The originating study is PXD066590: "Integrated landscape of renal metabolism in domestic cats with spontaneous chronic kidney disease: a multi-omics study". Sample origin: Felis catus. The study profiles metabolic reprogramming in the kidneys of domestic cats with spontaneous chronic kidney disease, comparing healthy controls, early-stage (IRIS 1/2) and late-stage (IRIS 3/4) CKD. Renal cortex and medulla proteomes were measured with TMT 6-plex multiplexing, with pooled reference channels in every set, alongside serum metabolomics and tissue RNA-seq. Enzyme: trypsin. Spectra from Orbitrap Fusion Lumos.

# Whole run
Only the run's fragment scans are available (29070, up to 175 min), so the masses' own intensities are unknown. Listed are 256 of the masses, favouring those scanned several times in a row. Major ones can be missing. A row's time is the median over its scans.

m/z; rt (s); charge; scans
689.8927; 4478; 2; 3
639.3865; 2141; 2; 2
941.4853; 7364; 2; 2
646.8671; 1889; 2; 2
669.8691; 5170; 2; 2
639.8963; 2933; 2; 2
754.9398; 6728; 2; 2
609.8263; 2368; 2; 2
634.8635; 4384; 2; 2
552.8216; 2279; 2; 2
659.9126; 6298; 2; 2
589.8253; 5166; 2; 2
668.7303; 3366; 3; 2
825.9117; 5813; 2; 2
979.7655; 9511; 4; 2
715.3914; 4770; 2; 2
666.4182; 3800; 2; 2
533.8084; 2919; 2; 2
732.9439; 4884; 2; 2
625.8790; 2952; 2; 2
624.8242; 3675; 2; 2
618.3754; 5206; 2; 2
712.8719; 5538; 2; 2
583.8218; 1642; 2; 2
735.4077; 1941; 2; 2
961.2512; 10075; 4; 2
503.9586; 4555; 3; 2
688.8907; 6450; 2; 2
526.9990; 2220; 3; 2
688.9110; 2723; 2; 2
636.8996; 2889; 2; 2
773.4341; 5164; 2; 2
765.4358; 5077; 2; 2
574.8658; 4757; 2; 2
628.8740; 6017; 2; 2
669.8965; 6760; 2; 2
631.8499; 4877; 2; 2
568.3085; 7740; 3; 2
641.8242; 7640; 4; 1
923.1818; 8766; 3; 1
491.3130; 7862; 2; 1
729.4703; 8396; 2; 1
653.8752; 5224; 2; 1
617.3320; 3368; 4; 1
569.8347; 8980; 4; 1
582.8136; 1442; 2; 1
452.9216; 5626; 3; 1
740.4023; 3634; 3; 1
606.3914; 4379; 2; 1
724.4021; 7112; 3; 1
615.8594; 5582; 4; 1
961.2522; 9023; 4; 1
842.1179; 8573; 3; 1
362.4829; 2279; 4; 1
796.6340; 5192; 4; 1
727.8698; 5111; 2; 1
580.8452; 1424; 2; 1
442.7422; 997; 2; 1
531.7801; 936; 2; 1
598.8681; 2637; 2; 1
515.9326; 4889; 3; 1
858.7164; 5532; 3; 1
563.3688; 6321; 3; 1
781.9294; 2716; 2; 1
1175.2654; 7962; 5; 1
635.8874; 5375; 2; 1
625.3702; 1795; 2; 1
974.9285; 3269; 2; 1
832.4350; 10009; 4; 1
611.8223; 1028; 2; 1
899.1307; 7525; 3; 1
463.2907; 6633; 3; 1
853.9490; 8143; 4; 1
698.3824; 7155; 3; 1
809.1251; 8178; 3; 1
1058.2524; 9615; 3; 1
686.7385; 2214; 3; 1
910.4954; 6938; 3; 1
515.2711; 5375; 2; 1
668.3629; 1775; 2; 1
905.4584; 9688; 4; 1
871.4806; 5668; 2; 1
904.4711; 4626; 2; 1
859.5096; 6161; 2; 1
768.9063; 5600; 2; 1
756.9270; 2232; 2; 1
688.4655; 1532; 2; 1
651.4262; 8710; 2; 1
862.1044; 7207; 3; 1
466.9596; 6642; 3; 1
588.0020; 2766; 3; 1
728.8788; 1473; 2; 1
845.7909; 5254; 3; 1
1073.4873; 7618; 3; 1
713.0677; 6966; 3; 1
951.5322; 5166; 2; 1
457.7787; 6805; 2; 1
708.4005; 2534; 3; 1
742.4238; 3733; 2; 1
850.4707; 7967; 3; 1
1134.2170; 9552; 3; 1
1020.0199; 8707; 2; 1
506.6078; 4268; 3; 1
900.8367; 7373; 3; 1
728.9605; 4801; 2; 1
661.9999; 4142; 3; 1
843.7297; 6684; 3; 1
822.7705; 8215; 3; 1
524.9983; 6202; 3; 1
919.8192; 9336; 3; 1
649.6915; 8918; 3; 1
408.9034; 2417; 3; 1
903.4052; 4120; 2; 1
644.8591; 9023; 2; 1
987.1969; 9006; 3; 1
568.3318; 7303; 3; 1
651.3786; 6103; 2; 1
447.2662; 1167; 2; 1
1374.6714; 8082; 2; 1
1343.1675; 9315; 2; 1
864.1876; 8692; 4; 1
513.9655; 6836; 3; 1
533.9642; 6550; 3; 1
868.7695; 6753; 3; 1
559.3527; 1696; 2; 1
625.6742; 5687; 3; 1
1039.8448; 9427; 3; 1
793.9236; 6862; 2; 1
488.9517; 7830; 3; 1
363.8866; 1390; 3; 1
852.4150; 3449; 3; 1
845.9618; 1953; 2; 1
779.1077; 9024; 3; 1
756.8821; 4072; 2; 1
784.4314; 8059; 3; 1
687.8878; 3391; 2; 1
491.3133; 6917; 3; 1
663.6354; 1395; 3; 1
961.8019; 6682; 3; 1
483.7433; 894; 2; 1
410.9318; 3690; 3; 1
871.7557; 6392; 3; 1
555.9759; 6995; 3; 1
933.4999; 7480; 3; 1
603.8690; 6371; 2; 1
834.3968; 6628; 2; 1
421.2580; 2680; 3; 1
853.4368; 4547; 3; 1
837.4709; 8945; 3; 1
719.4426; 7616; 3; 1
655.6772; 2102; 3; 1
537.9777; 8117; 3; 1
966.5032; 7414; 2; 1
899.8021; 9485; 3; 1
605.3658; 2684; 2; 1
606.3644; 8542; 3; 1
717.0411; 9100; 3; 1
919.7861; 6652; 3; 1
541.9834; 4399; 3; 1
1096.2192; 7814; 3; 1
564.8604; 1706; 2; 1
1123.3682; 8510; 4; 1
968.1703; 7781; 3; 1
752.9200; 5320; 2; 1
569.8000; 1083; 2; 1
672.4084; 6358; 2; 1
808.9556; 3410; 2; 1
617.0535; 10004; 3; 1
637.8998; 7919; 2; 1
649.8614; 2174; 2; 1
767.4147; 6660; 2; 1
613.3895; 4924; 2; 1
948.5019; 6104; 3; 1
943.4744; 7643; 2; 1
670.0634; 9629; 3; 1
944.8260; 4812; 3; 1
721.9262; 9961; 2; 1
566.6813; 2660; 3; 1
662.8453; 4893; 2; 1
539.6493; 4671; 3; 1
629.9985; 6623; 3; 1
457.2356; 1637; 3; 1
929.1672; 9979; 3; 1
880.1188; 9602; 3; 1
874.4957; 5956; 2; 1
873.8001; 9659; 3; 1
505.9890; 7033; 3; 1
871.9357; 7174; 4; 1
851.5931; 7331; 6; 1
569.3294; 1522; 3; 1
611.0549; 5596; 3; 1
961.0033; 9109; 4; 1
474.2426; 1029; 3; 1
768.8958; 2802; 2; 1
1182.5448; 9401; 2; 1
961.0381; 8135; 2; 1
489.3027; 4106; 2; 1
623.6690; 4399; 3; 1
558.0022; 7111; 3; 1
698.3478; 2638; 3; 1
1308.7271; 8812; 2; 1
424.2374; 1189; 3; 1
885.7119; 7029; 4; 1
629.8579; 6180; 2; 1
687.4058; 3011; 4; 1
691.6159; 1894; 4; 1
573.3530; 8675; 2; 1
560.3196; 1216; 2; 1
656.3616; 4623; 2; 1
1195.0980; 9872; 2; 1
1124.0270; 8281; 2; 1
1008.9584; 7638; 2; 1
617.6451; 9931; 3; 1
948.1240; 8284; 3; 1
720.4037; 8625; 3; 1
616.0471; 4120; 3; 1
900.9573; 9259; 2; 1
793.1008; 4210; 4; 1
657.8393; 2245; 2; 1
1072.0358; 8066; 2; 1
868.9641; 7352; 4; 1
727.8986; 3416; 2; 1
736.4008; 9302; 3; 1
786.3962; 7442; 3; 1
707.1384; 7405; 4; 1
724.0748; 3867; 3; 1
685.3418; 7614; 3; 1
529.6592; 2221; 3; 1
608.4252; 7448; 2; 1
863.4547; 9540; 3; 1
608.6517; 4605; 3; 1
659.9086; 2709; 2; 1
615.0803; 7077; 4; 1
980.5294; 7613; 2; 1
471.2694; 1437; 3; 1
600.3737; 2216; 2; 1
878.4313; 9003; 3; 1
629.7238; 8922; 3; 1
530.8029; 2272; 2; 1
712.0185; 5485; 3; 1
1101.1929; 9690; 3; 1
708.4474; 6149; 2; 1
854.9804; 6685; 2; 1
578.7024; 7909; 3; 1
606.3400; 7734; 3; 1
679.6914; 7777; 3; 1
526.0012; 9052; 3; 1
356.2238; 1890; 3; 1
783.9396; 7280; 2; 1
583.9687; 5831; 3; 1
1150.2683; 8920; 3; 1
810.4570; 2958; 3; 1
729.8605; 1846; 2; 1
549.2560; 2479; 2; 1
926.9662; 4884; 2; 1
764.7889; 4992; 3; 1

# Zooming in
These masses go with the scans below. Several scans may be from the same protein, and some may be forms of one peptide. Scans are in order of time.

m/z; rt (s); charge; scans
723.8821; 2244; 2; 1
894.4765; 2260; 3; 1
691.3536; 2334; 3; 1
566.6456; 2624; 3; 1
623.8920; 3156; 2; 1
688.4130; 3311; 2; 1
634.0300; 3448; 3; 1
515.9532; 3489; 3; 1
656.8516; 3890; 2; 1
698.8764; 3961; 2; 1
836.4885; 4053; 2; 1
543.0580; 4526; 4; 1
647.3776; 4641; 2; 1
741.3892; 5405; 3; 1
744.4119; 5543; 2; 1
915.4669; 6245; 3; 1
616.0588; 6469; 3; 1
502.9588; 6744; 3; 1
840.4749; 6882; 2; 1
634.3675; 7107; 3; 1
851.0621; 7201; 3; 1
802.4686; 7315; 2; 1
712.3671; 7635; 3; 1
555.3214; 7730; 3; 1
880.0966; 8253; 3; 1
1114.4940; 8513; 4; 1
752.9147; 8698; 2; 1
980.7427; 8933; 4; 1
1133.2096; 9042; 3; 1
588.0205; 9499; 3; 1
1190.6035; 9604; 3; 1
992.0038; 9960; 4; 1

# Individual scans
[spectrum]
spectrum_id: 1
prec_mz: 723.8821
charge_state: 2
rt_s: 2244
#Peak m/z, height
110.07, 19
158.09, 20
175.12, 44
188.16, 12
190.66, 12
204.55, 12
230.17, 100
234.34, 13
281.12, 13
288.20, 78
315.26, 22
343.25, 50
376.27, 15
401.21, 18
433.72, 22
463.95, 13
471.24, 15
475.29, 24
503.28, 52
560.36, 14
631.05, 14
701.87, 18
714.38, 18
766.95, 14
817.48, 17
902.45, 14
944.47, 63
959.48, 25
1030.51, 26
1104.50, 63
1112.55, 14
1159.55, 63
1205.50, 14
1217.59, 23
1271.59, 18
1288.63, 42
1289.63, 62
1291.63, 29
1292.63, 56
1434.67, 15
Best hit: (tmt)-LC(cam)PNSTGAEIR (confidence 99%)
Fragment annotation:
175.12 y1
288.20 y2
944.47 y9
1104.50 y10
343.25 b1
503.28 b2
714.38 b4
902.45 b6
959.48 b7
1030.51 b8
1159.55 b9
158.09 y1-NH3
315.26 a1
475.29 a2
230.17 tag ion

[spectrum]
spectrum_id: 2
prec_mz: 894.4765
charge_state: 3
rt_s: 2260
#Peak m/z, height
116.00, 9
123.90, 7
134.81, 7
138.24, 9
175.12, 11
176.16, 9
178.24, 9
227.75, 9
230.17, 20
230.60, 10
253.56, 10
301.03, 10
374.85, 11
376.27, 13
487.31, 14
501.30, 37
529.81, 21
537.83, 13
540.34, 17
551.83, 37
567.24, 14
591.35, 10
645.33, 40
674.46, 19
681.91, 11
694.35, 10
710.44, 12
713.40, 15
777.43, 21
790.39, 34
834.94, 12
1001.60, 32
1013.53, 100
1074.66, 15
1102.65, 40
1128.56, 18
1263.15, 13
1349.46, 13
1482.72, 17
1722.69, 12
Best hit: (tmt)-SK(tmt)PTETPPEQN(deam)GPLTPQASSR (confidence 90%)
Fragment annotation:
175.12 y1
645.33 y6
1013.53 y10
1128.56 y11
1482.72 y14
790.39 y15^2
674.46 b2
1001.60 b5
501.30 b5^2
1102.65 b6
551.83 b6^2
713.40 b9^2
777.43 b10^2
834.94 b11^2
591.35 b7-H2O^2
1074.66 a6
567.24 internal PPEQN(deam)
230.17 tag ion

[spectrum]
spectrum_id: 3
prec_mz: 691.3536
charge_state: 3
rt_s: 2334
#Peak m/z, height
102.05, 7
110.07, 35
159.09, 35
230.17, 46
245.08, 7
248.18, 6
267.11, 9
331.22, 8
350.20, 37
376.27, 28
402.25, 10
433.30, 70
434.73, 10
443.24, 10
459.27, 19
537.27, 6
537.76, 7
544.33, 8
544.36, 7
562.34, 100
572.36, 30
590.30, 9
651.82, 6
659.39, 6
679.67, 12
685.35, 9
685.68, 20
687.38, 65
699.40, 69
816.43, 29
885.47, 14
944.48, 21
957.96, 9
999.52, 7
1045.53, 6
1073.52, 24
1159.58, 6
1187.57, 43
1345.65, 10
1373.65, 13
Best hit: (tmt)-TAGIDEQENWHEGK(tmt) (confidence 99%)
Fragment annotation:
376.27 y1
433.30 y2
562.34 y3
699.40 y4
350.20 y4^2
885.47 y5
443.24 y5^2
999.52 y6
331.22 b1
402.25 b2
459.27 b3
572.36 b4
687.38 b5
816.43 b6
944.48 b7
1073.52 b8
1187.57 b9
1373.65 b10
544.33 y3-H2O
434.73 y5-NH3^2
544.36 a4
659.39 a5
1045.53 a8
1159.58 a9
1345.65 a10
685.35 prec-H2O^3
685.68 prec-NH3^3
245.08 internal DE
267.11 internal HE
102.05 Imm-E
110.07 Imm-H
159.09 Imm-W
230.17 tag ion

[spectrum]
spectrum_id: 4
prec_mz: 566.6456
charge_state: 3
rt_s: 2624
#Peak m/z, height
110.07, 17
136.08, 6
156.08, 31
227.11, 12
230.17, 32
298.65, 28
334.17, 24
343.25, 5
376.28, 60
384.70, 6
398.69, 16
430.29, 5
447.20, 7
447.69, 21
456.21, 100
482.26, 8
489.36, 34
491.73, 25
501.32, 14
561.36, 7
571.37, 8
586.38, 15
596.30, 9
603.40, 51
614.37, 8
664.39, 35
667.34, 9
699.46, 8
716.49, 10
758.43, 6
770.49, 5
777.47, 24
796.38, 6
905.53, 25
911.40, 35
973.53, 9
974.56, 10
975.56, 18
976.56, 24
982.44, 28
Best hit: (tmt)-HDNAEDALNLK(tmt) (confidence 99%)
Fragment annotation:
376.28 y1
489.36 y2
603.40 y3
716.49 y4
482.26 b2
596.30 b3
298.65 b3^2
667.34 b4
334.17 b4^2
796.38 b5
398.69 b5^2
911.40 b6
456.21 b6^2
982.44 b7
491.73 b7^2
586.38 y3-NH3
699.46 y4-NH3
770.49 y5-NH3
447.20 b6-H2O^2
447.69 b6-NH3^2
110.07 Imm-H
230.17 tag ion

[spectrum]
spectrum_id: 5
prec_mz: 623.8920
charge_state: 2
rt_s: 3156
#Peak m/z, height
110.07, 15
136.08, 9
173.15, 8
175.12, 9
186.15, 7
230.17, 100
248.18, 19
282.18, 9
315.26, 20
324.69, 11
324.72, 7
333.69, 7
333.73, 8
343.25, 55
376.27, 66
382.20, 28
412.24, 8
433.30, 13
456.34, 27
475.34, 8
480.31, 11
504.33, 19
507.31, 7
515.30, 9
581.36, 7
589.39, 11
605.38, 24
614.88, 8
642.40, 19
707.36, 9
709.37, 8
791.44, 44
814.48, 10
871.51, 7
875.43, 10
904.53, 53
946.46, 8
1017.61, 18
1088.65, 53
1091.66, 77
Best hit: (tmt)-LIGETAGK(tmt) (confidence 99%)
Fragment annotation:
376.27 y1
433.30 y2
504.33 y3
605.38 y4
791.44 y6
904.53 y7
343.25 b1
456.34 b2
642.40 b4
814.48 b6
871.51 b7
315.26 a1
614.88 prec-H2O^2
230.17 tag ion

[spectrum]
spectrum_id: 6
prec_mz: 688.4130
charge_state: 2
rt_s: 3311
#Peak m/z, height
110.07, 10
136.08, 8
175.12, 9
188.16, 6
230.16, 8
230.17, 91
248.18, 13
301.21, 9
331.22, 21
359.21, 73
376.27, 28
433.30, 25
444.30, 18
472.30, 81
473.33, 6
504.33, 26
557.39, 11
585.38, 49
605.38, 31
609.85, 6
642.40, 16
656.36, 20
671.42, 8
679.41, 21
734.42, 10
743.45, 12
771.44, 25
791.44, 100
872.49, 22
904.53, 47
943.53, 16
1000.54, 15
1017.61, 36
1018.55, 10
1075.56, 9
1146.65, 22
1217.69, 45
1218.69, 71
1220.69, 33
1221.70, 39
Relative to scan 5, this peptide measures about 129.04 Da heavier. Shared peaks include that scan's y1, y2, y3, y4, y6 and y7. Moved by the same mass: that scan's b1 to 472.30 (b2 here), b2 to 585.38 (b3 here), b4 to 771.44 (b5 here), b6 to 943.53 (b7 here), b7 to 1000.54 (b8 here).
Best hit: (tmt)-ELIGETAGK(tmt) (confidence 99%)
Fragment annotation:
376.27 y1
433.30 y2
504.33 y3
605.38 y4
734.42 y5
791.44 y6
904.53 y7
1017.61 y8
359.21 b1
472.30 b2
585.38 b3
642.40 b4
771.44 b5
872.49 b6
943.53 b7
1000.54 b8
331.22 a1
444.30 a2
557.39 a3
743.45 a5
679.41 prec-H2O^2
230.17 tag ion

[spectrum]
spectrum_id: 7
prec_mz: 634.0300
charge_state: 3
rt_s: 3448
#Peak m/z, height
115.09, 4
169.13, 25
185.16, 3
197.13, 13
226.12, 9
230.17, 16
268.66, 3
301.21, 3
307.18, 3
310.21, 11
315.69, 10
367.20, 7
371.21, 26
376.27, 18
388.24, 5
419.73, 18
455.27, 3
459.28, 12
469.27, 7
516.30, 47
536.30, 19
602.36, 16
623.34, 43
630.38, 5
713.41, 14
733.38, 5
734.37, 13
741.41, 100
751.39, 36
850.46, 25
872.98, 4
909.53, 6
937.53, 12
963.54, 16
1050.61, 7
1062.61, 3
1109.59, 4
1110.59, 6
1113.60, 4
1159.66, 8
Best hit: (tmt)-ASAGPQPVLVQSC(cam)K(tmt) (confidence 99%)
Fragment annotation:
376.27 y1
536.30 y2
268.66 y2^2
623.34 y3
751.39 y4
850.46 y5
963.54 y6
1062.61 y7
1159.66 y8
301.21 b1
388.24 b2
459.28 b3
516.30 b4
741.41 b6
937.53 b8
1050.61 b9
733.38 y4-H2O
734.37 y4-NH3
367.20 y4-H2O^2
713.41 a6
909.53 a8
169.13 internal PV-CO
197.13 internal PV
226.12 internal PQ
310.21 internal PVL
230.17 tag ion

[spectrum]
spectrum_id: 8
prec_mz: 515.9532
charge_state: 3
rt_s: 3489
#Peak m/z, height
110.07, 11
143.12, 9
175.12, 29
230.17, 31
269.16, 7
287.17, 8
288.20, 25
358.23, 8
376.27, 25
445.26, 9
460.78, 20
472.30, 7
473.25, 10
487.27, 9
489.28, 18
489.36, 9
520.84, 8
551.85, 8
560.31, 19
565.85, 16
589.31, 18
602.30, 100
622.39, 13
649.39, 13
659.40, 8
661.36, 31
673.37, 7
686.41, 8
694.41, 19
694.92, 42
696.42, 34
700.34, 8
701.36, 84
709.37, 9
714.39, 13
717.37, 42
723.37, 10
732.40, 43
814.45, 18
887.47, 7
Best hit: (tmt)-QEDVIATANLSR (confidence 99%)
Fragment annotation:
175.12 y1
489.28 y4
560.31 y5
661.36 y6
732.40 y7
358.23 b1
487.27 b2
602.30 b3
701.36 b4
814.45 b5
714.39 y7-H2O
673.37 a4
230.17 tag ion

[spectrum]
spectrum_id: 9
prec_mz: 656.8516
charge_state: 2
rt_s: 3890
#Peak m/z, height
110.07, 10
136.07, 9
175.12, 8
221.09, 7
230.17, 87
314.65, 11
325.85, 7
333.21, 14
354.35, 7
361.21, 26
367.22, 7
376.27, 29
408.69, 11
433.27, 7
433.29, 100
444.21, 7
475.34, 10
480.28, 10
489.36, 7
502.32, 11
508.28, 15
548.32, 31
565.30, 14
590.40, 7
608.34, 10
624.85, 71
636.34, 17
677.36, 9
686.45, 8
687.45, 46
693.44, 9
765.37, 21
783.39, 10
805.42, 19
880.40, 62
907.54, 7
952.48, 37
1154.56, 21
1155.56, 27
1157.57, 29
Best hit: (tmt)-MFGAEN(deam)GK(tmt) (confidence 99%)
Fragment annotation:
376.27 y1
433.29 y2
548.32 y3
677.36 y4
805.42 y6
952.48 y7
361.21 b1
508.28 b2
565.30 b3
636.34 b4
765.37 b5
880.40 b6
333.21 a1
480.28 a2
608.34 a4
230.17 tag ion

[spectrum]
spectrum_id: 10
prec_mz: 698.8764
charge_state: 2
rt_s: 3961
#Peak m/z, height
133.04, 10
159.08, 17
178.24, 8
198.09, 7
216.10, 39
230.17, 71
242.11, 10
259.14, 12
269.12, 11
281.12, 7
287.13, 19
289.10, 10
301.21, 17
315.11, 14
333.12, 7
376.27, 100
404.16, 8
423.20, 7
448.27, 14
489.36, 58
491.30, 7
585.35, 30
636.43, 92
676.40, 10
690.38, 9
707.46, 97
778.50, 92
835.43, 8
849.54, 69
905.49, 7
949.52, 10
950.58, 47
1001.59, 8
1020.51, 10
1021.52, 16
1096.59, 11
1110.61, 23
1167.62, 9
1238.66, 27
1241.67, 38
Best hit: SAGAC(cam)TAAAFLK(tmt) (confidence 99%)
Fragment annotation:
376.27 y1
489.36 y2
636.43 y3
707.46 y4
778.50 y5
849.54 y6
950.58 y7
1110.61 y8
1238.66 y10
159.08 b2
216.10 b3
287.13 b4
198.09 b3-H2O
269.12 b4-H2O
259.14 a4
289.10 internal GAC(cam)
315.11 internal AC(cam)T-H2O
333.12 internal AC(cam)T
404.16 internal AC(cam)TA
133.04 Imm-C(cam)
230.17 tag ion

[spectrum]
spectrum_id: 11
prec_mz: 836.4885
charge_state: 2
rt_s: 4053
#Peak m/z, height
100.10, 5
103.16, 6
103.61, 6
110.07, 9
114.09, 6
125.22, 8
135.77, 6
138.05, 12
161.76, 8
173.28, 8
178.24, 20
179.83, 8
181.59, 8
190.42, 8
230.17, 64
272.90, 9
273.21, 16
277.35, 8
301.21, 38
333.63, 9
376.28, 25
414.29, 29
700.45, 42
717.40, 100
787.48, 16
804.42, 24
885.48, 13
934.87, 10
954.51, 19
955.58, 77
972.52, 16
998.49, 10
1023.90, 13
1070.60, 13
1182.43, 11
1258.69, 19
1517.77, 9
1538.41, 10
Best hit: (tmt)-ALSTDPASPNLK(tmt) (confidence 99%)
Fragment annotation:
376.28 y1
700.45 y4
787.48 y5
955.58 y7
1070.60 y8
1258.69 y10
301.21 b1
414.29 b2
717.40 b5
885.48 b7
972.52 b8
954.51 b8-H2O
273.21 a1
230.17 tag ion

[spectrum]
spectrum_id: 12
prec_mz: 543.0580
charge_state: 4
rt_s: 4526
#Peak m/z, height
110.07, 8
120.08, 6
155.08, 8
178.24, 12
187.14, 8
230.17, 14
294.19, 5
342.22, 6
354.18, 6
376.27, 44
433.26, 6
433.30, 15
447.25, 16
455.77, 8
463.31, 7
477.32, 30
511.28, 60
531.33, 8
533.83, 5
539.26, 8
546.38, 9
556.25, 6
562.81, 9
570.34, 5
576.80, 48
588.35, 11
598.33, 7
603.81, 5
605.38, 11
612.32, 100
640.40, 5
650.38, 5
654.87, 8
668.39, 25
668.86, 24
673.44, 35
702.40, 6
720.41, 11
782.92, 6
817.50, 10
Best hit: (tmt)-TLSHPQQMALLDQTK(tmt) (confidence 99%)
Fragment annotation:
376.27 y1
477.32 y2
605.38 y3
720.41 y4
531.33 b3
668.39 b4
447.25 b6^2
511.28 b7^2
576.80 b8^2
612.32 b9^2
668.86 b10^2
782.92 b12^2
588.35 y3-NH3
294.19 y3-H2O^2
702.40 y4-H2O
650.38 b4-H2O
603.81 b9-NH3^2
640.40 a4
354.18 internal PQQ
556.25 internal PQQMA
110.07 Imm-H
230.17 tag ion

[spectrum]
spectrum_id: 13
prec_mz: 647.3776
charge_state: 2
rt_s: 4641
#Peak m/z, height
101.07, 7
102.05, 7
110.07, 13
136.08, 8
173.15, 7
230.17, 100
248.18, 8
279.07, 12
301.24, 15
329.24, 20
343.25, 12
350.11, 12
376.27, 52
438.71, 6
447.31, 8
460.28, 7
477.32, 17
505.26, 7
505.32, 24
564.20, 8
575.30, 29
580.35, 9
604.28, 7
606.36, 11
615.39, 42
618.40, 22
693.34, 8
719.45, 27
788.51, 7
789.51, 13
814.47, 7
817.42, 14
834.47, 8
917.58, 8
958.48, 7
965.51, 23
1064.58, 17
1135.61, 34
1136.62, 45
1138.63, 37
Best hit: (tmt)-VMDLETK(tmt) (confidence 99%)
Fragment annotation:
376.27 y1
477.32 y2
606.36 y3
719.45 y4
834.47 y5
965.51 y6
329.24 b1
460.28 b2
575.30 b3
817.42 b5
301.24 a1
102.05 Imm-E
230.17 tag ion

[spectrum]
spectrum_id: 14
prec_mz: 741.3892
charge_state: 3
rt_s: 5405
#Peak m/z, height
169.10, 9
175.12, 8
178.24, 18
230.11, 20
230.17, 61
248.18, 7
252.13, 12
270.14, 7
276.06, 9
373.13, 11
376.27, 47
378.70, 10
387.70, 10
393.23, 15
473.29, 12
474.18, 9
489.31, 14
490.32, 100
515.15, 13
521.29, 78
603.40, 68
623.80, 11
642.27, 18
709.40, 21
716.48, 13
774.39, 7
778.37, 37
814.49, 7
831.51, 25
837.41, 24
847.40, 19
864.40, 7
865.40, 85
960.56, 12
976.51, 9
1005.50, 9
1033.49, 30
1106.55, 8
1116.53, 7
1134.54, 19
Best hit: (tmt)-YQPC(cam)SPATQEDLINK(tmt) (confidence 99%)
Fragment annotation:
376.27 y1
490.32 y2
603.40 y3
716.48 y4
831.51 y5
960.56 y6
393.23 b1
521.29 b2
778.37 b4
865.40 b5
1033.49 b7
1134.54 b8
473.29 y2-NH3
814.49 y5-NH3
847.40 b5-H2O
1116.53 b8-H2O
837.41 a5
1005.50 a7
1106.55 a8
169.10 internal PA
230.11 internal TQ
252.13 internal PAT-H2O
270.14 internal PAT
373.13 internal QED
474.18 internal TQED
642.27 internal PATQED
230.17 tag ion

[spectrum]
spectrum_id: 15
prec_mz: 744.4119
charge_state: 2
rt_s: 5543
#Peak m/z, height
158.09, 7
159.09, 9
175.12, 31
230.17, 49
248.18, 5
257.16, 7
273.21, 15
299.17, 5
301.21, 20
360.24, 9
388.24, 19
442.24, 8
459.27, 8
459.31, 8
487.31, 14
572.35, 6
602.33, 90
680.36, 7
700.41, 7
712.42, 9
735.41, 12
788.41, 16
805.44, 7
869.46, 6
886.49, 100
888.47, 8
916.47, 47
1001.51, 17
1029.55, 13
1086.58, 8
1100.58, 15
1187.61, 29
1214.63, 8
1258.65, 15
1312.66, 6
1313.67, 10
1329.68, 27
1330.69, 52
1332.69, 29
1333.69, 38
Best hit: (tmt)-ASVDWQIGQVR (confidence 99%)
Fragment annotation:
175.12 y1
459.27 y4
572.35 y5
700.41 y6
886.49 y7
1001.51 y8
1100.58 y9
1187.61 y10
301.21 b1
388.24 b2
487.31 b3
602.33 b4
788.41 b5
916.47 b6
1029.55 b7
1086.58 b8
1214.63 b9
158.09 y1-NH3
257.16 y2-NH3
442.24 y4-NH3
869.46 y7-NH3
273.21 a1
360.24 a2
459.31 a3
888.47 a6
735.41 prec-H2O^2
299.17 internal QIG
159.09 Imm-W
230.17 tag ion

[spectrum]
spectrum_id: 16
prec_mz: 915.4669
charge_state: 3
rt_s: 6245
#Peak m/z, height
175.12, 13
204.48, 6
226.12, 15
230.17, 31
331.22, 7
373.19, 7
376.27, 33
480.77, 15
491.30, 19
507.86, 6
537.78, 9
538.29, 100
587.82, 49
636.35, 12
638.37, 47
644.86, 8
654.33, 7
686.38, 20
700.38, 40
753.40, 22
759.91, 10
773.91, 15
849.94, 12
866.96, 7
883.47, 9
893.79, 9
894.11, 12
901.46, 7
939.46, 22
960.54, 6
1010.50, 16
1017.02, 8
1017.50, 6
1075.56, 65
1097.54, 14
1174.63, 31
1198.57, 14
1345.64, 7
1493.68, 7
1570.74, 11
Best hit: (tmt)-EK(tmt)EDDVPQFTSAGEN(deam)FDK(tmt) (confidence 98%)
Fragment annotation:
376.27 y1
491.30 y2
638.37 y3
753.40 y4
939.46 y6
1010.50 y7
1097.54 y8
1198.57 y9
1345.64 y10
1570.74 y12
960.54 b4
480.77 b4^2
1075.56 b5
538.29 b5^2
1174.63 b6
587.82 b6^2
636.35 b7^2
700.38 b8^2
773.91 b9^2
331.22 a1
226.12 internal PQ
373.19 internal PQF
230.17 tag ion

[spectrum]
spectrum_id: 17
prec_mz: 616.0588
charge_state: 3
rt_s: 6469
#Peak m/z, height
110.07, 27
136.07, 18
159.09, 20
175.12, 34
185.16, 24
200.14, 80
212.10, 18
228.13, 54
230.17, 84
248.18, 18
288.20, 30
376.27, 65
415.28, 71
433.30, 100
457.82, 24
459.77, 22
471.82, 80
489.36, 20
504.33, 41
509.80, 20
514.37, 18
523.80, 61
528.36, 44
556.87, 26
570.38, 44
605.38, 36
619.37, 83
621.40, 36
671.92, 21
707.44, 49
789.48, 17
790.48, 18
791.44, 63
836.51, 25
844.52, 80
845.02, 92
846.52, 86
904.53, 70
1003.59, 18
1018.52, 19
Against scan 6, this peptide measures about 470.34 Da heavier. Shared peaks include scan 6's y1, y2, y3, y4, y6 and y7.
Best hit: (tmt)-LK(tmt)ELIGETAGK(tmt) (confidence 99%)
Fragment annotation:
376.27 y1
433.30 y2
504.33 y3
605.38 y4
791.44 y6
904.53 y7
415.28 b3^2
471.82 b4^2
528.36 b5^2
556.87 b6^2
621.40 b7^2
671.92 b8^2
707.44 b9^2
230.17 tag ion

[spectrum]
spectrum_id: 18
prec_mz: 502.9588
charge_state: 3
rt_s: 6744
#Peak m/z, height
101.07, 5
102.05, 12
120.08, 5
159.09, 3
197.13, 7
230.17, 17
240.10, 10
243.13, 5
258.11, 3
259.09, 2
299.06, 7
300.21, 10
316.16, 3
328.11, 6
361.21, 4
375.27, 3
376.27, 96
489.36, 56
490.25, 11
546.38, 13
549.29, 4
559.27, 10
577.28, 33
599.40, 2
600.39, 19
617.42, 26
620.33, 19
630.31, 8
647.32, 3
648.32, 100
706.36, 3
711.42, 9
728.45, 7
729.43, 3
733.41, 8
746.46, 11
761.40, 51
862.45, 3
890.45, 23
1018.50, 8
Best hit: (tmt)-MESALEQLK(tmt) (confidence 99%)
Fragment annotation:
376.27 y1
489.36 y2
617.42 y3
746.46 y4
361.21 b1
490.25 b2
577.28 b3
648.32 b4
761.40 b5
890.45 b6
1018.50 b7
599.40 y3-H2O
600.39 y3-NH3
728.45 y4-H2O
729.43 y4-NH3
559.27 b3-H2O
630.31 b4-H2O
549.29 a3
620.33 a4
733.41 a5
862.45 a6
240.10 internal EQ-H2O
243.13 internal LE
258.11 internal EQ
101.07 Imm-Q
102.05 Imm-E
230.17 tag ion

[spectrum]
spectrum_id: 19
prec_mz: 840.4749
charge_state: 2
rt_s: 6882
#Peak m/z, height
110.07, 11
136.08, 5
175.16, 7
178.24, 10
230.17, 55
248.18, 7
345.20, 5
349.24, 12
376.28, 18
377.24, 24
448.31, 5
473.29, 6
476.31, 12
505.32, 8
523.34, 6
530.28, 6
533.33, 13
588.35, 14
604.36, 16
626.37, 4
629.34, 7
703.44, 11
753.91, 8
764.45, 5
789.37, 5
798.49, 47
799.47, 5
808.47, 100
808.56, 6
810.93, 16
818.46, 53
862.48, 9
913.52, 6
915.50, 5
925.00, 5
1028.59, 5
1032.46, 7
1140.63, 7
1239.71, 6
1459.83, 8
Best hit: (tmt)-FVGAVDPIM(ox)EK(tmt) (confidence 99%)
Fragment annotation:
376.28 y1
505.32 y2
862.48 y5
377.24 b1
476.31 b2
533.33 b3
604.36 b4
703.44 b5
818.46 b6
915.50 b7
1028.59 b8
588.35 y3-CH4SO
798.49 y5-CH4SO
530.28 y7-NH3^2
1239.71 y10-CH4SO
349.24 a1
448.31 a2
808.47 prec-CH4SO^2
230.17 tag ion

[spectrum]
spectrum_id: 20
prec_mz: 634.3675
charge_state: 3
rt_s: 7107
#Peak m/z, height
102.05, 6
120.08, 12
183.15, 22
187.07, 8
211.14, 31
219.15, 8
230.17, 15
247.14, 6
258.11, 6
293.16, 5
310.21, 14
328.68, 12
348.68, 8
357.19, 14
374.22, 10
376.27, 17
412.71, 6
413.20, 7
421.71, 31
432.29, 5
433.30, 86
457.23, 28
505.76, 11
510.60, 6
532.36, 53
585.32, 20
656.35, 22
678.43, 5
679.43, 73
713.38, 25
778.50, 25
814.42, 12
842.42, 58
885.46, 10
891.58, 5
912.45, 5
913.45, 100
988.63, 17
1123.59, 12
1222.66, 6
Best hit: (tmt)-GSPNAGEAPLVFVGK(tmt) (confidence 99%)
Fragment annotation:
376.27 y1
433.30 y2
532.36 y3
679.43 y4
778.50 y5
891.58 y6
988.63 y7
374.22 b2
585.32 b4
656.35 b5
713.38 b6
842.42 b7
913.45 b8
1123.59 b10
1222.66 b11
814.42 a7
885.46 a8
183.15 internal PL-CO
187.07 internal GE
211.14 internal PL
219.15 internal VF-CO
247.14 internal VF
258.11 internal AGE
310.21 internal PLV
102.05 Imm-E
120.08 Imm-F
230.17 tag ion

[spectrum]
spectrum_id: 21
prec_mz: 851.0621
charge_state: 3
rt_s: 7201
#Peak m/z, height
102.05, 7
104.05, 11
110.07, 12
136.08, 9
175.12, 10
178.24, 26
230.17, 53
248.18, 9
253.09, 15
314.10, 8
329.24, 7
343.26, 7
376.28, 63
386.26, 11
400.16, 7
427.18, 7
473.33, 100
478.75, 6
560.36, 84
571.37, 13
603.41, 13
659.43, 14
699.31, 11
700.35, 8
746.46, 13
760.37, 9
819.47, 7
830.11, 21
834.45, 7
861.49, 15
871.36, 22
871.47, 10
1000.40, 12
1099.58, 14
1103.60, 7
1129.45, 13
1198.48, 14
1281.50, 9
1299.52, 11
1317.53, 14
Best hit: DHFGLEGDEESTMLEDSVSPK(tmt) (confidence 99%)
Fragment annotation:
376.28 y1
473.33 y2
560.36 y3
659.43 y4
746.46 y5
861.49 y6
253.09 b2
400.16 b3
699.31 b6
871.36 b8
1000.40 b9
1129.45 b10
1317.53 b12
427.18 b8-H2O^2
1198.48 b11-H2O
1299.52 b12-H2O
102.05 Imm-E
104.05 Imm-M
110.07 Imm-H
230.17 tag ion

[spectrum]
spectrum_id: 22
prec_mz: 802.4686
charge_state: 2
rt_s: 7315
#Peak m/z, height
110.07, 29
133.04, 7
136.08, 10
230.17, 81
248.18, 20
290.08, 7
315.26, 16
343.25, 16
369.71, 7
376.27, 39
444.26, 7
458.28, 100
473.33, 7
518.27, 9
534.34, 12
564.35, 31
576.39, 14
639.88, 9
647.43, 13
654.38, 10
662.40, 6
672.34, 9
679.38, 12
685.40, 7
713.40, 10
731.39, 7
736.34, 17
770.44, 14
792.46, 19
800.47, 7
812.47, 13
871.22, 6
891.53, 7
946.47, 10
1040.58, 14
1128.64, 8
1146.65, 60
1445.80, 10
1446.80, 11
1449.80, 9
Best hit: (tmt)-LDPSAVLDTSK(tmt) (confidence 99%)
Fragment annotation:
376.27 y1
564.35 y3
679.38 y4
792.46 y5
891.53 y6
1146.65 y9
343.25 b1
458.28 b2
713.40 b5
812.47 b6
1040.58 b8
1128.64 y9-H2O
315.26 a1
685.40 a5
230.17 tag ion

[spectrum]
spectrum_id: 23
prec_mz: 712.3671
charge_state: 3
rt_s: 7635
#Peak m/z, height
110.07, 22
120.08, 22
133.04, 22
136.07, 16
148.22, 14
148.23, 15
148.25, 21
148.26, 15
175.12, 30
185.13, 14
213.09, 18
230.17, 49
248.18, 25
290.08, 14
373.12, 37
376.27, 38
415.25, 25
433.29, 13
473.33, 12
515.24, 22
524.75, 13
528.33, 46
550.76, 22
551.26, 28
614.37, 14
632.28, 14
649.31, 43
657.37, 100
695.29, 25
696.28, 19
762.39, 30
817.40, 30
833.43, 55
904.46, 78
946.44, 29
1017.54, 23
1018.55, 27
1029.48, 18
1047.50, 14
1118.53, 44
Best hit: (tmt)-GQLEC(cam)ETAIAALNSC(cam)LR (confidence 99%)
Fragment annotation:
175.12 y1
649.31 y5
762.39 y6
833.43 y7
904.46 y8
1017.54 y9
415.25 b2
528.33 b3
657.37 b4
817.40 b5
946.44 b6
1047.50 b7
1118.53 b8
632.28 y5-NH3
1029.48 b7-H2O
185.13 internal AI
290.08 internal EC(cam)
133.04 Imm-C(cam)
230.17 tag ion
1018.55 y9 13C

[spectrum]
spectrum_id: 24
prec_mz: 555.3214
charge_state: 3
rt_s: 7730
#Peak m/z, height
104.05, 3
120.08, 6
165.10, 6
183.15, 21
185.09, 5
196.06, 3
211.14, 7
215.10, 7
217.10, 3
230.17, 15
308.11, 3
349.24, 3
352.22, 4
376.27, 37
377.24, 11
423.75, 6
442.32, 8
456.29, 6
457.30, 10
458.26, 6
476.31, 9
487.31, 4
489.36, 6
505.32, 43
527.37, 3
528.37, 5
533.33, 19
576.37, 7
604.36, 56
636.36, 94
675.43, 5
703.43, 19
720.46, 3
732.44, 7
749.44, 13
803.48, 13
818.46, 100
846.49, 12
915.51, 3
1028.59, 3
Compared with scan 19, the neutral mass is about 15.99 Da lighter. Shared peaks include that scan's b3, b4, b5, b6, b7, b8, y1 and y2. Shifted by that mass: scan 19's y5 to 846.49.
Best hit: (tmt)-FVGAVDPIMEK(tmt) (confidence 99%)
Fragment annotation:
376.27 y1
505.32 y2
636.36 y3
749.44 y4
846.49 y5
423.75 y5^2
377.24 b1
476.31 b2
533.33 b3
604.36 b4
703.43 b5
818.46 b6
915.51 b7
1028.59 b8
487.31 y2-H2O
349.24 a1
576.37 a4
183.15 internal PI-CO
211.14 internal PI
215.10 internal VD
104.05 Imm-M
120.08 Imm-F
230.17 tag ion

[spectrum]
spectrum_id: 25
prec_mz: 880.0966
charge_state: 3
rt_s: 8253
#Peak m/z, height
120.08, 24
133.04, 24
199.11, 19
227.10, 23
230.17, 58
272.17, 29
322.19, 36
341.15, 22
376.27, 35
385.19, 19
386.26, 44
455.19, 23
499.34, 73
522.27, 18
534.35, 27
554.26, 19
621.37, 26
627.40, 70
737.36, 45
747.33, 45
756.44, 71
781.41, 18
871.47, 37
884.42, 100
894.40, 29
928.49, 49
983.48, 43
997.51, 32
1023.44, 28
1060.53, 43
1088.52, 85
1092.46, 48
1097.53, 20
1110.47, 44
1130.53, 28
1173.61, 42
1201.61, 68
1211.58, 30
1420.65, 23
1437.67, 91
Best hit: (tmt)-GVLQEN(deam)GC(cam)LPENNVFSQAEFR (confidence 99%)
Fragment annotation:
322.19 y2
522.27 y4
737.36 y6
884.42 y7
1097.53 y9
1211.58 y10
1437.67 y12
386.26 b2
499.34 b3
627.40 b4
756.44 b5
871.47 b6
928.49 b7
1088.52 b8
1201.61 b9
1420.65 y12-NH3
1060.53 a8
1173.61 a9
199.11 internal PE-CO
227.10 internal PE
341.15 internal PEN
455.19 internal PENN
554.26 internal PENNV
120.08 Imm-F
133.04 Imm-C(cam)
230.17 tag ion

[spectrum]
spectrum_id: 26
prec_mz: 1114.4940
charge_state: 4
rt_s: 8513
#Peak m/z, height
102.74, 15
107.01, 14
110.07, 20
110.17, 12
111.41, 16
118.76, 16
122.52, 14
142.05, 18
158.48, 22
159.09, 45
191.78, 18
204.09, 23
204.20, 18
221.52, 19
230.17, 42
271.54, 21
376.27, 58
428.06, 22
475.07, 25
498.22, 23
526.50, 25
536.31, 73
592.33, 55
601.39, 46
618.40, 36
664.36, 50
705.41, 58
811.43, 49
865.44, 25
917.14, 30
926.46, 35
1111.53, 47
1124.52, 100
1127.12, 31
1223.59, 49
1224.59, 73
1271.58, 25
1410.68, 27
Best hit: (tmt)-FGGTIC(cam)SGDVWDQASC(cam)QSPTAC(cam)LEQAQC(cam)GQDFQC(cam)K(tmt) (confidence 90%)
Fragment annotation:
376.27 y1
536.31 y2
664.36 y3
811.43 y4
926.46 y5
1111.53 y7
1271.58 y8
592.33 b4
705.41 b5
865.44 b6
1124.52 b9
1223.59 b10
159.09 Imm-W
230.17 tag ion
1224.59 b10 13C

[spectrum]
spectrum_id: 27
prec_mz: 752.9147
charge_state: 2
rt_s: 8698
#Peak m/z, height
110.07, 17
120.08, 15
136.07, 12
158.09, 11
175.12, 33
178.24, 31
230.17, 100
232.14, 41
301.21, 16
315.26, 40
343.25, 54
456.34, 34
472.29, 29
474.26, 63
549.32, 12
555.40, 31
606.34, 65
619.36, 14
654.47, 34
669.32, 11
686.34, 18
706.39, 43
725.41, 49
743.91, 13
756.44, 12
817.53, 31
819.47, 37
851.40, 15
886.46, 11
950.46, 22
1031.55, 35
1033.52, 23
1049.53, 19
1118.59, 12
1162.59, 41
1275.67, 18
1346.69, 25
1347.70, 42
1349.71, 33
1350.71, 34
Best hit: (tmt)-IEFSLPDLEGR (confidence 99%)
Fragment annotation:
175.12 y1
232.14 y2
474.26 y4
686.34 y6
886.46 y8
1033.52 y9
343.25 b1
472.29 b2
619.36 b3
706.39 b4
819.47 b5
1031.55 b7
158.09 y1-NH3
669.32 y6-NH3
315.26 a1
743.91 prec-H2O^2
120.08 Imm-F
230.17 tag ion

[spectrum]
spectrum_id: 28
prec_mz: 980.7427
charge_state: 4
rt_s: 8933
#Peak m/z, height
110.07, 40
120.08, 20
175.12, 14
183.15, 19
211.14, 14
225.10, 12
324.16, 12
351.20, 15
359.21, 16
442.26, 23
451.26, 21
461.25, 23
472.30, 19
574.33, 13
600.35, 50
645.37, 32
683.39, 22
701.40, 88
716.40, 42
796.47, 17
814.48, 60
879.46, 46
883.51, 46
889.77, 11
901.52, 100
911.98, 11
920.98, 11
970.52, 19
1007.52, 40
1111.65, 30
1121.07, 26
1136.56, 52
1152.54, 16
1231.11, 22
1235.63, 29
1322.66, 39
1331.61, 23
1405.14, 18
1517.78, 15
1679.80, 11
Best hit: (tmt)-ELQTISPLFSGDVSHVWDYGHSVEQYAALGGTAR (confidence 99%)
Fragment annotation:
175.12 y1
461.25 y5
574.33 y6
645.37 y7
716.40 y8
879.46 y9
1007.52 y10
1136.56 y11
1235.63 y12
1322.66 y13
1679.80 y16
1152.54 y21^2
1331.61 y25^2
1405.14 y26^2
359.21 b1
472.30 b2
600.35 b3
701.40 b4
814.48 b5
901.52 b6
1111.65 b8
920.98 b15^2
970.52 b16^2
1121.07 b18^2
1231.11 b20^2
683.39 b4-H2O
796.47 b5-H2O
883.51 b6-H2O
911.98 b15-H2O^2
183.15 internal PL-CO
211.14 internal PL
225.10 internal SH
324.16 internal VSH
110.07 Imm-H
120.08 Imm-F

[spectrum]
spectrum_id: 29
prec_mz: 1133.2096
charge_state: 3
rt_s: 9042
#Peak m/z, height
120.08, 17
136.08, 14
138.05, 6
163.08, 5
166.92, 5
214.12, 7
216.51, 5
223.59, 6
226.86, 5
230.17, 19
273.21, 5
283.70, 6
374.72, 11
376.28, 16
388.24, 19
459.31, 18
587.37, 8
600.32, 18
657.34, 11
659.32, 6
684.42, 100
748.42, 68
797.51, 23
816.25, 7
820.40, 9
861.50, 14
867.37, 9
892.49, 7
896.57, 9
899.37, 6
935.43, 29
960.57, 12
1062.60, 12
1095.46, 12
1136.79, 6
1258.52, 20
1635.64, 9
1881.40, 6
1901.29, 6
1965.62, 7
Best hit: (tmt)-ASPDGYDC(cam)YFDNVGGEFSNIVIPQM(ox)K(tmt) (confidence 90%)
Fragment annotation:
376.28 y1
748.42 y4
374.72 y4^2
861.50 y5
960.57 y6
388.24 b2
600.32 b4
657.34 b5
820.40 b6
935.43 b7
1095.46 b8
1258.52 b9
459.31 y2-CH4SO
587.37 y3-CH4SO
684.42 y4-CH4SO
797.51 y5-CH4SO
896.57 y6-CH4SO
273.21 a1
214.12 internal NV
120.08 Imm-F
136.08 Imm-Y
230.17 tag ion

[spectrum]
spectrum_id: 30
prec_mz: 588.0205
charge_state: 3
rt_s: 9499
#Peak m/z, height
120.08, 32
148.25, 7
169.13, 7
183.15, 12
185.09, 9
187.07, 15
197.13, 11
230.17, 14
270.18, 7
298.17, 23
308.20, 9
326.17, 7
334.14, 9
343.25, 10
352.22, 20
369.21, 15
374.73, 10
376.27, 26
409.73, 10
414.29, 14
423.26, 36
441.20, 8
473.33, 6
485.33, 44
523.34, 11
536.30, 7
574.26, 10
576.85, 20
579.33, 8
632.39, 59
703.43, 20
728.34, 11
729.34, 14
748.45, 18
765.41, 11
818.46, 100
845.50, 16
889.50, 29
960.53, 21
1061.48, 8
Best hit: (ac)-AALAQLPPLPPQFK(tmt) (confidence 99%)
Fragment annotation:
376.27 y1
523.34 y2
748.45 y4
374.73 y4^2
845.50 y5
423.26 y5^2
576.85 y8^2
185.09 b2
298.17 b3
369.21 b4
270.18 a3
308.20 internal LPP
120.08 Imm-F
230.17 tag ion

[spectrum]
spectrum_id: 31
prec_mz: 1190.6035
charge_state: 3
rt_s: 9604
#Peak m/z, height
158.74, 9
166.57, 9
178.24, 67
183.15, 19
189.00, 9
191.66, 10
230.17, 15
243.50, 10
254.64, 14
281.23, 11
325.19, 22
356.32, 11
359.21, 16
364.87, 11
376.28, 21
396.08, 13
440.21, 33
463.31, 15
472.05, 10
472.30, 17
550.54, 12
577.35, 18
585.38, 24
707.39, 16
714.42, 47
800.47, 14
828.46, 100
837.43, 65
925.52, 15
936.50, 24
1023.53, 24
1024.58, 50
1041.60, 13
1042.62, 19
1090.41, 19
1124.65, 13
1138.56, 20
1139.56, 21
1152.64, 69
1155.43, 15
Best hit: (tmt)-ELLENPVQPINDLSYFGC(cam)LDSVMENSK(tmt) (confidence 99%)
Fragment annotation:
376.28 y1
463.31 y2
577.35 y3
837.43 y5
936.50 y6
1023.53 y7
1138.56 y8
359.21 b1
472.30 b2
585.38 b3
714.42 b4
828.46 b5
925.52 b6
1024.58 b7
1152.64 b8
800.47 a5
1124.65 a8
325.19 internal PVQ
440.21 internal ENPV
230.17 tag ion
1139.56 y8 13C

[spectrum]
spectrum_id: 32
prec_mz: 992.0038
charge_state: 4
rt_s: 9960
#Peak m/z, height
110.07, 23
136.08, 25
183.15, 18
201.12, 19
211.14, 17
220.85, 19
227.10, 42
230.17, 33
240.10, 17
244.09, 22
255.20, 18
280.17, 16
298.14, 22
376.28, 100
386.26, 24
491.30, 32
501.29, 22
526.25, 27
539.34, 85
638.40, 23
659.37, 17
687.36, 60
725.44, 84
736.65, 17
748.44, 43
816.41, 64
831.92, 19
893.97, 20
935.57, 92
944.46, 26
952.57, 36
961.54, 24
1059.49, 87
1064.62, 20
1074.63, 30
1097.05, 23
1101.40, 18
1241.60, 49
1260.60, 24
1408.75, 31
Best hit: (tmt)-VDGWEQDLSVPEFPEGLEWLNTEEPISVYK(tmt) isolated at M+1 (confidence 90%)
Fragment annotation:
376.28 y1
539.34 y2
638.40 y3
725.44 y4
935.57 y6
1064.62 y7
1408.75 y10
501.29 b3
687.36 b4
816.41 b5
944.46 b6
1059.49 b7
1241.60 b9-H2O
659.37 a4
183.15 internal PI-CO
201.12 internal LS
211.14 internal PI
227.10 internal PE
244.09 internal QD
526.25 internal PEGLE
136.08 Imm-Y
230.17 tag ion

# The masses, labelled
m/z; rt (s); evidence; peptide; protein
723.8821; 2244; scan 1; (tmt)-LC(cam)PNSTGAEIR; PSMC2
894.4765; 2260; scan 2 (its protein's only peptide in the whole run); (tmt)-SK(tmt)PTETPPEQN(deam)GPLTPQASSR; SNAP29 (rests on one peptide)
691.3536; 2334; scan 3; (tmt)-TAGIDEQENWHEGK(tmt); LAP3
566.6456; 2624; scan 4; (tmt)-HDNAEDALNLK(tmt); LRPPRC
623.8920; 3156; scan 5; (tmt)-LIGETAGK(tmt); ASL
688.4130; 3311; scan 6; (tmt)-ELIGETAGK(tmt); ASL
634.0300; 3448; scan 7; (tmt)-ASAGPQPVLVQSC(cam)K(tmt); TLN1
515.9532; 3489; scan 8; (tmt)-QEDVIATANLSR; TLN1
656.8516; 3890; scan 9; (tmt)-MFGAEN(deam)GK(tmt); TALDO1
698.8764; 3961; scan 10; SAGAC(cam)TAAAFLK(tmt); LAP3
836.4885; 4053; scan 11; (tmt)-ALSTDPASPNLK(tmt); TLN1
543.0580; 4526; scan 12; (tmt)-TLSHPQQMALLDQTK(tmt); TLN1
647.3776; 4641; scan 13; (tmt)-VMDLETK(tmt); NHLRC2
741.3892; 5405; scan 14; (tmt)-YQPC(cam)SPATQEDLINK(tmt); GFM1
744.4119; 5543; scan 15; (tmt)-ASVDWQIGQVR; ASL
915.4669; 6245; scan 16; (tmt)-EK(tmt)EDDVPQFTSAGEN(deam)FDK(tmt); LAP3
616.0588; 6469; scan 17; (tmt)-LK(tmt)ELIGETAGK(tmt); ASL
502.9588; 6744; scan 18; (tmt)-MESALEQLK(tmt); TALDO1
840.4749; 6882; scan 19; (tmt)-FVGAVDPIM(ox)EK(tmt); ASL
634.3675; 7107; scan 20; (tmt)-GSPNAGEAPLVFVGK(tmt); LAP3
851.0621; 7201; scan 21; DHFGLEGDEESTMLEDSVSPK(tmt); TLN1
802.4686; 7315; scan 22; (tmt)-LDPSAVLDTSK(tmt); LRPPRC
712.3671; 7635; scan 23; (tmt)-GQLEC(cam)ETAIAALNSC(cam)LR; TLN1
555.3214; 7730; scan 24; (tmt)-FVGAVDPIMEK(tmt); ASL
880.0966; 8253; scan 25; (tmt)-GVLQEN(deam)GC(cam)LPENNVFSQAEFR; LRPPRC
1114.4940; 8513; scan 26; (tmt)-FGGTIC(cam)SGDVWDQASC(cam)QSPTAC(cam)LEQAQC(cam)GQDFQC(cam)K(tmt); C8A
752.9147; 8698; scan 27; (tmt)-IEFSLPDLEGR; PSMC2
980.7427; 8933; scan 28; (tmt)-ELQTISPLFSGDVSHVWDYGHSVEQYAALGGTAR; ASL
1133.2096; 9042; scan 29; (tmt)-ASPDGYDC(cam)YFDNVGGEFSNIVIPQM(ox)K(tmt); PTGR1
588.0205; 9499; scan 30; (ac)-AALAQLPPLPPQFK(tmt); VTA1
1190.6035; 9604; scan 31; (tmt)-ELLENPVQPINDLSYFGC(cam)LDSVMENSK(tmt); TLN1
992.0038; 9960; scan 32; (tmt)-VDGWEQDLSVPEFPEGLEWLNTEEPISVYK(tmt) isolated at M+1; NHLRC2

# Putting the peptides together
- Scans 1 and 27: 2 peptides of 26S proteasome regulatory subunit 7 (PSMC2, A0ABI7XUM1). These scans cover residues 341-351 and 376-386 of its 433 residues.
- Scans 3, 10, 16 and 20: 4 peptides of Cytosol aminopeptidase (LAP3, A0ABI7ZFA4). These scans cover residues 44-61, 105-118, 268-282 and 458-469 of its 519 residues.
- Scans 4, 22 and 25: 3 peptides of PROP1-like PPR domain-containing protein (LRPPRC, A0ABI7XU63). These scans cover residues 493-513, 734-744 and 750-760 of its 1404 residues.
- Scans 5, 6, 15, 17, 19, 24 and 28: 6 peptides of Argininosuccinate lyase (ASL, A0ABI7XTX6). These scans cover residues 13-23, 96-106 and 412-456 of its 464 residues.
- Scans 7, 8, 11, 12, 21, 23 and 31: 7 peptides of Talin 1 (TLN1, A0ABI7X3T2). These scans cover residues 407-427, 944-957, 1321-1332, 1375-1401, 1657-1673, 1752-1766 and 2198-2209 of its 2541 residues.
- Scans 9 and 18: 2 peptides of Transaldolase (TALDO1, A0ABI7W701). These scans cover residues 11-19 and 357-364 of its 364 residues.
- Scans 13 and 32: 2 peptides of Thioredoxin domain-containing protein (NHLRC2, A0ABI7W2P1). These scans cover residues 45-74 and 558-564 of its 792 residues.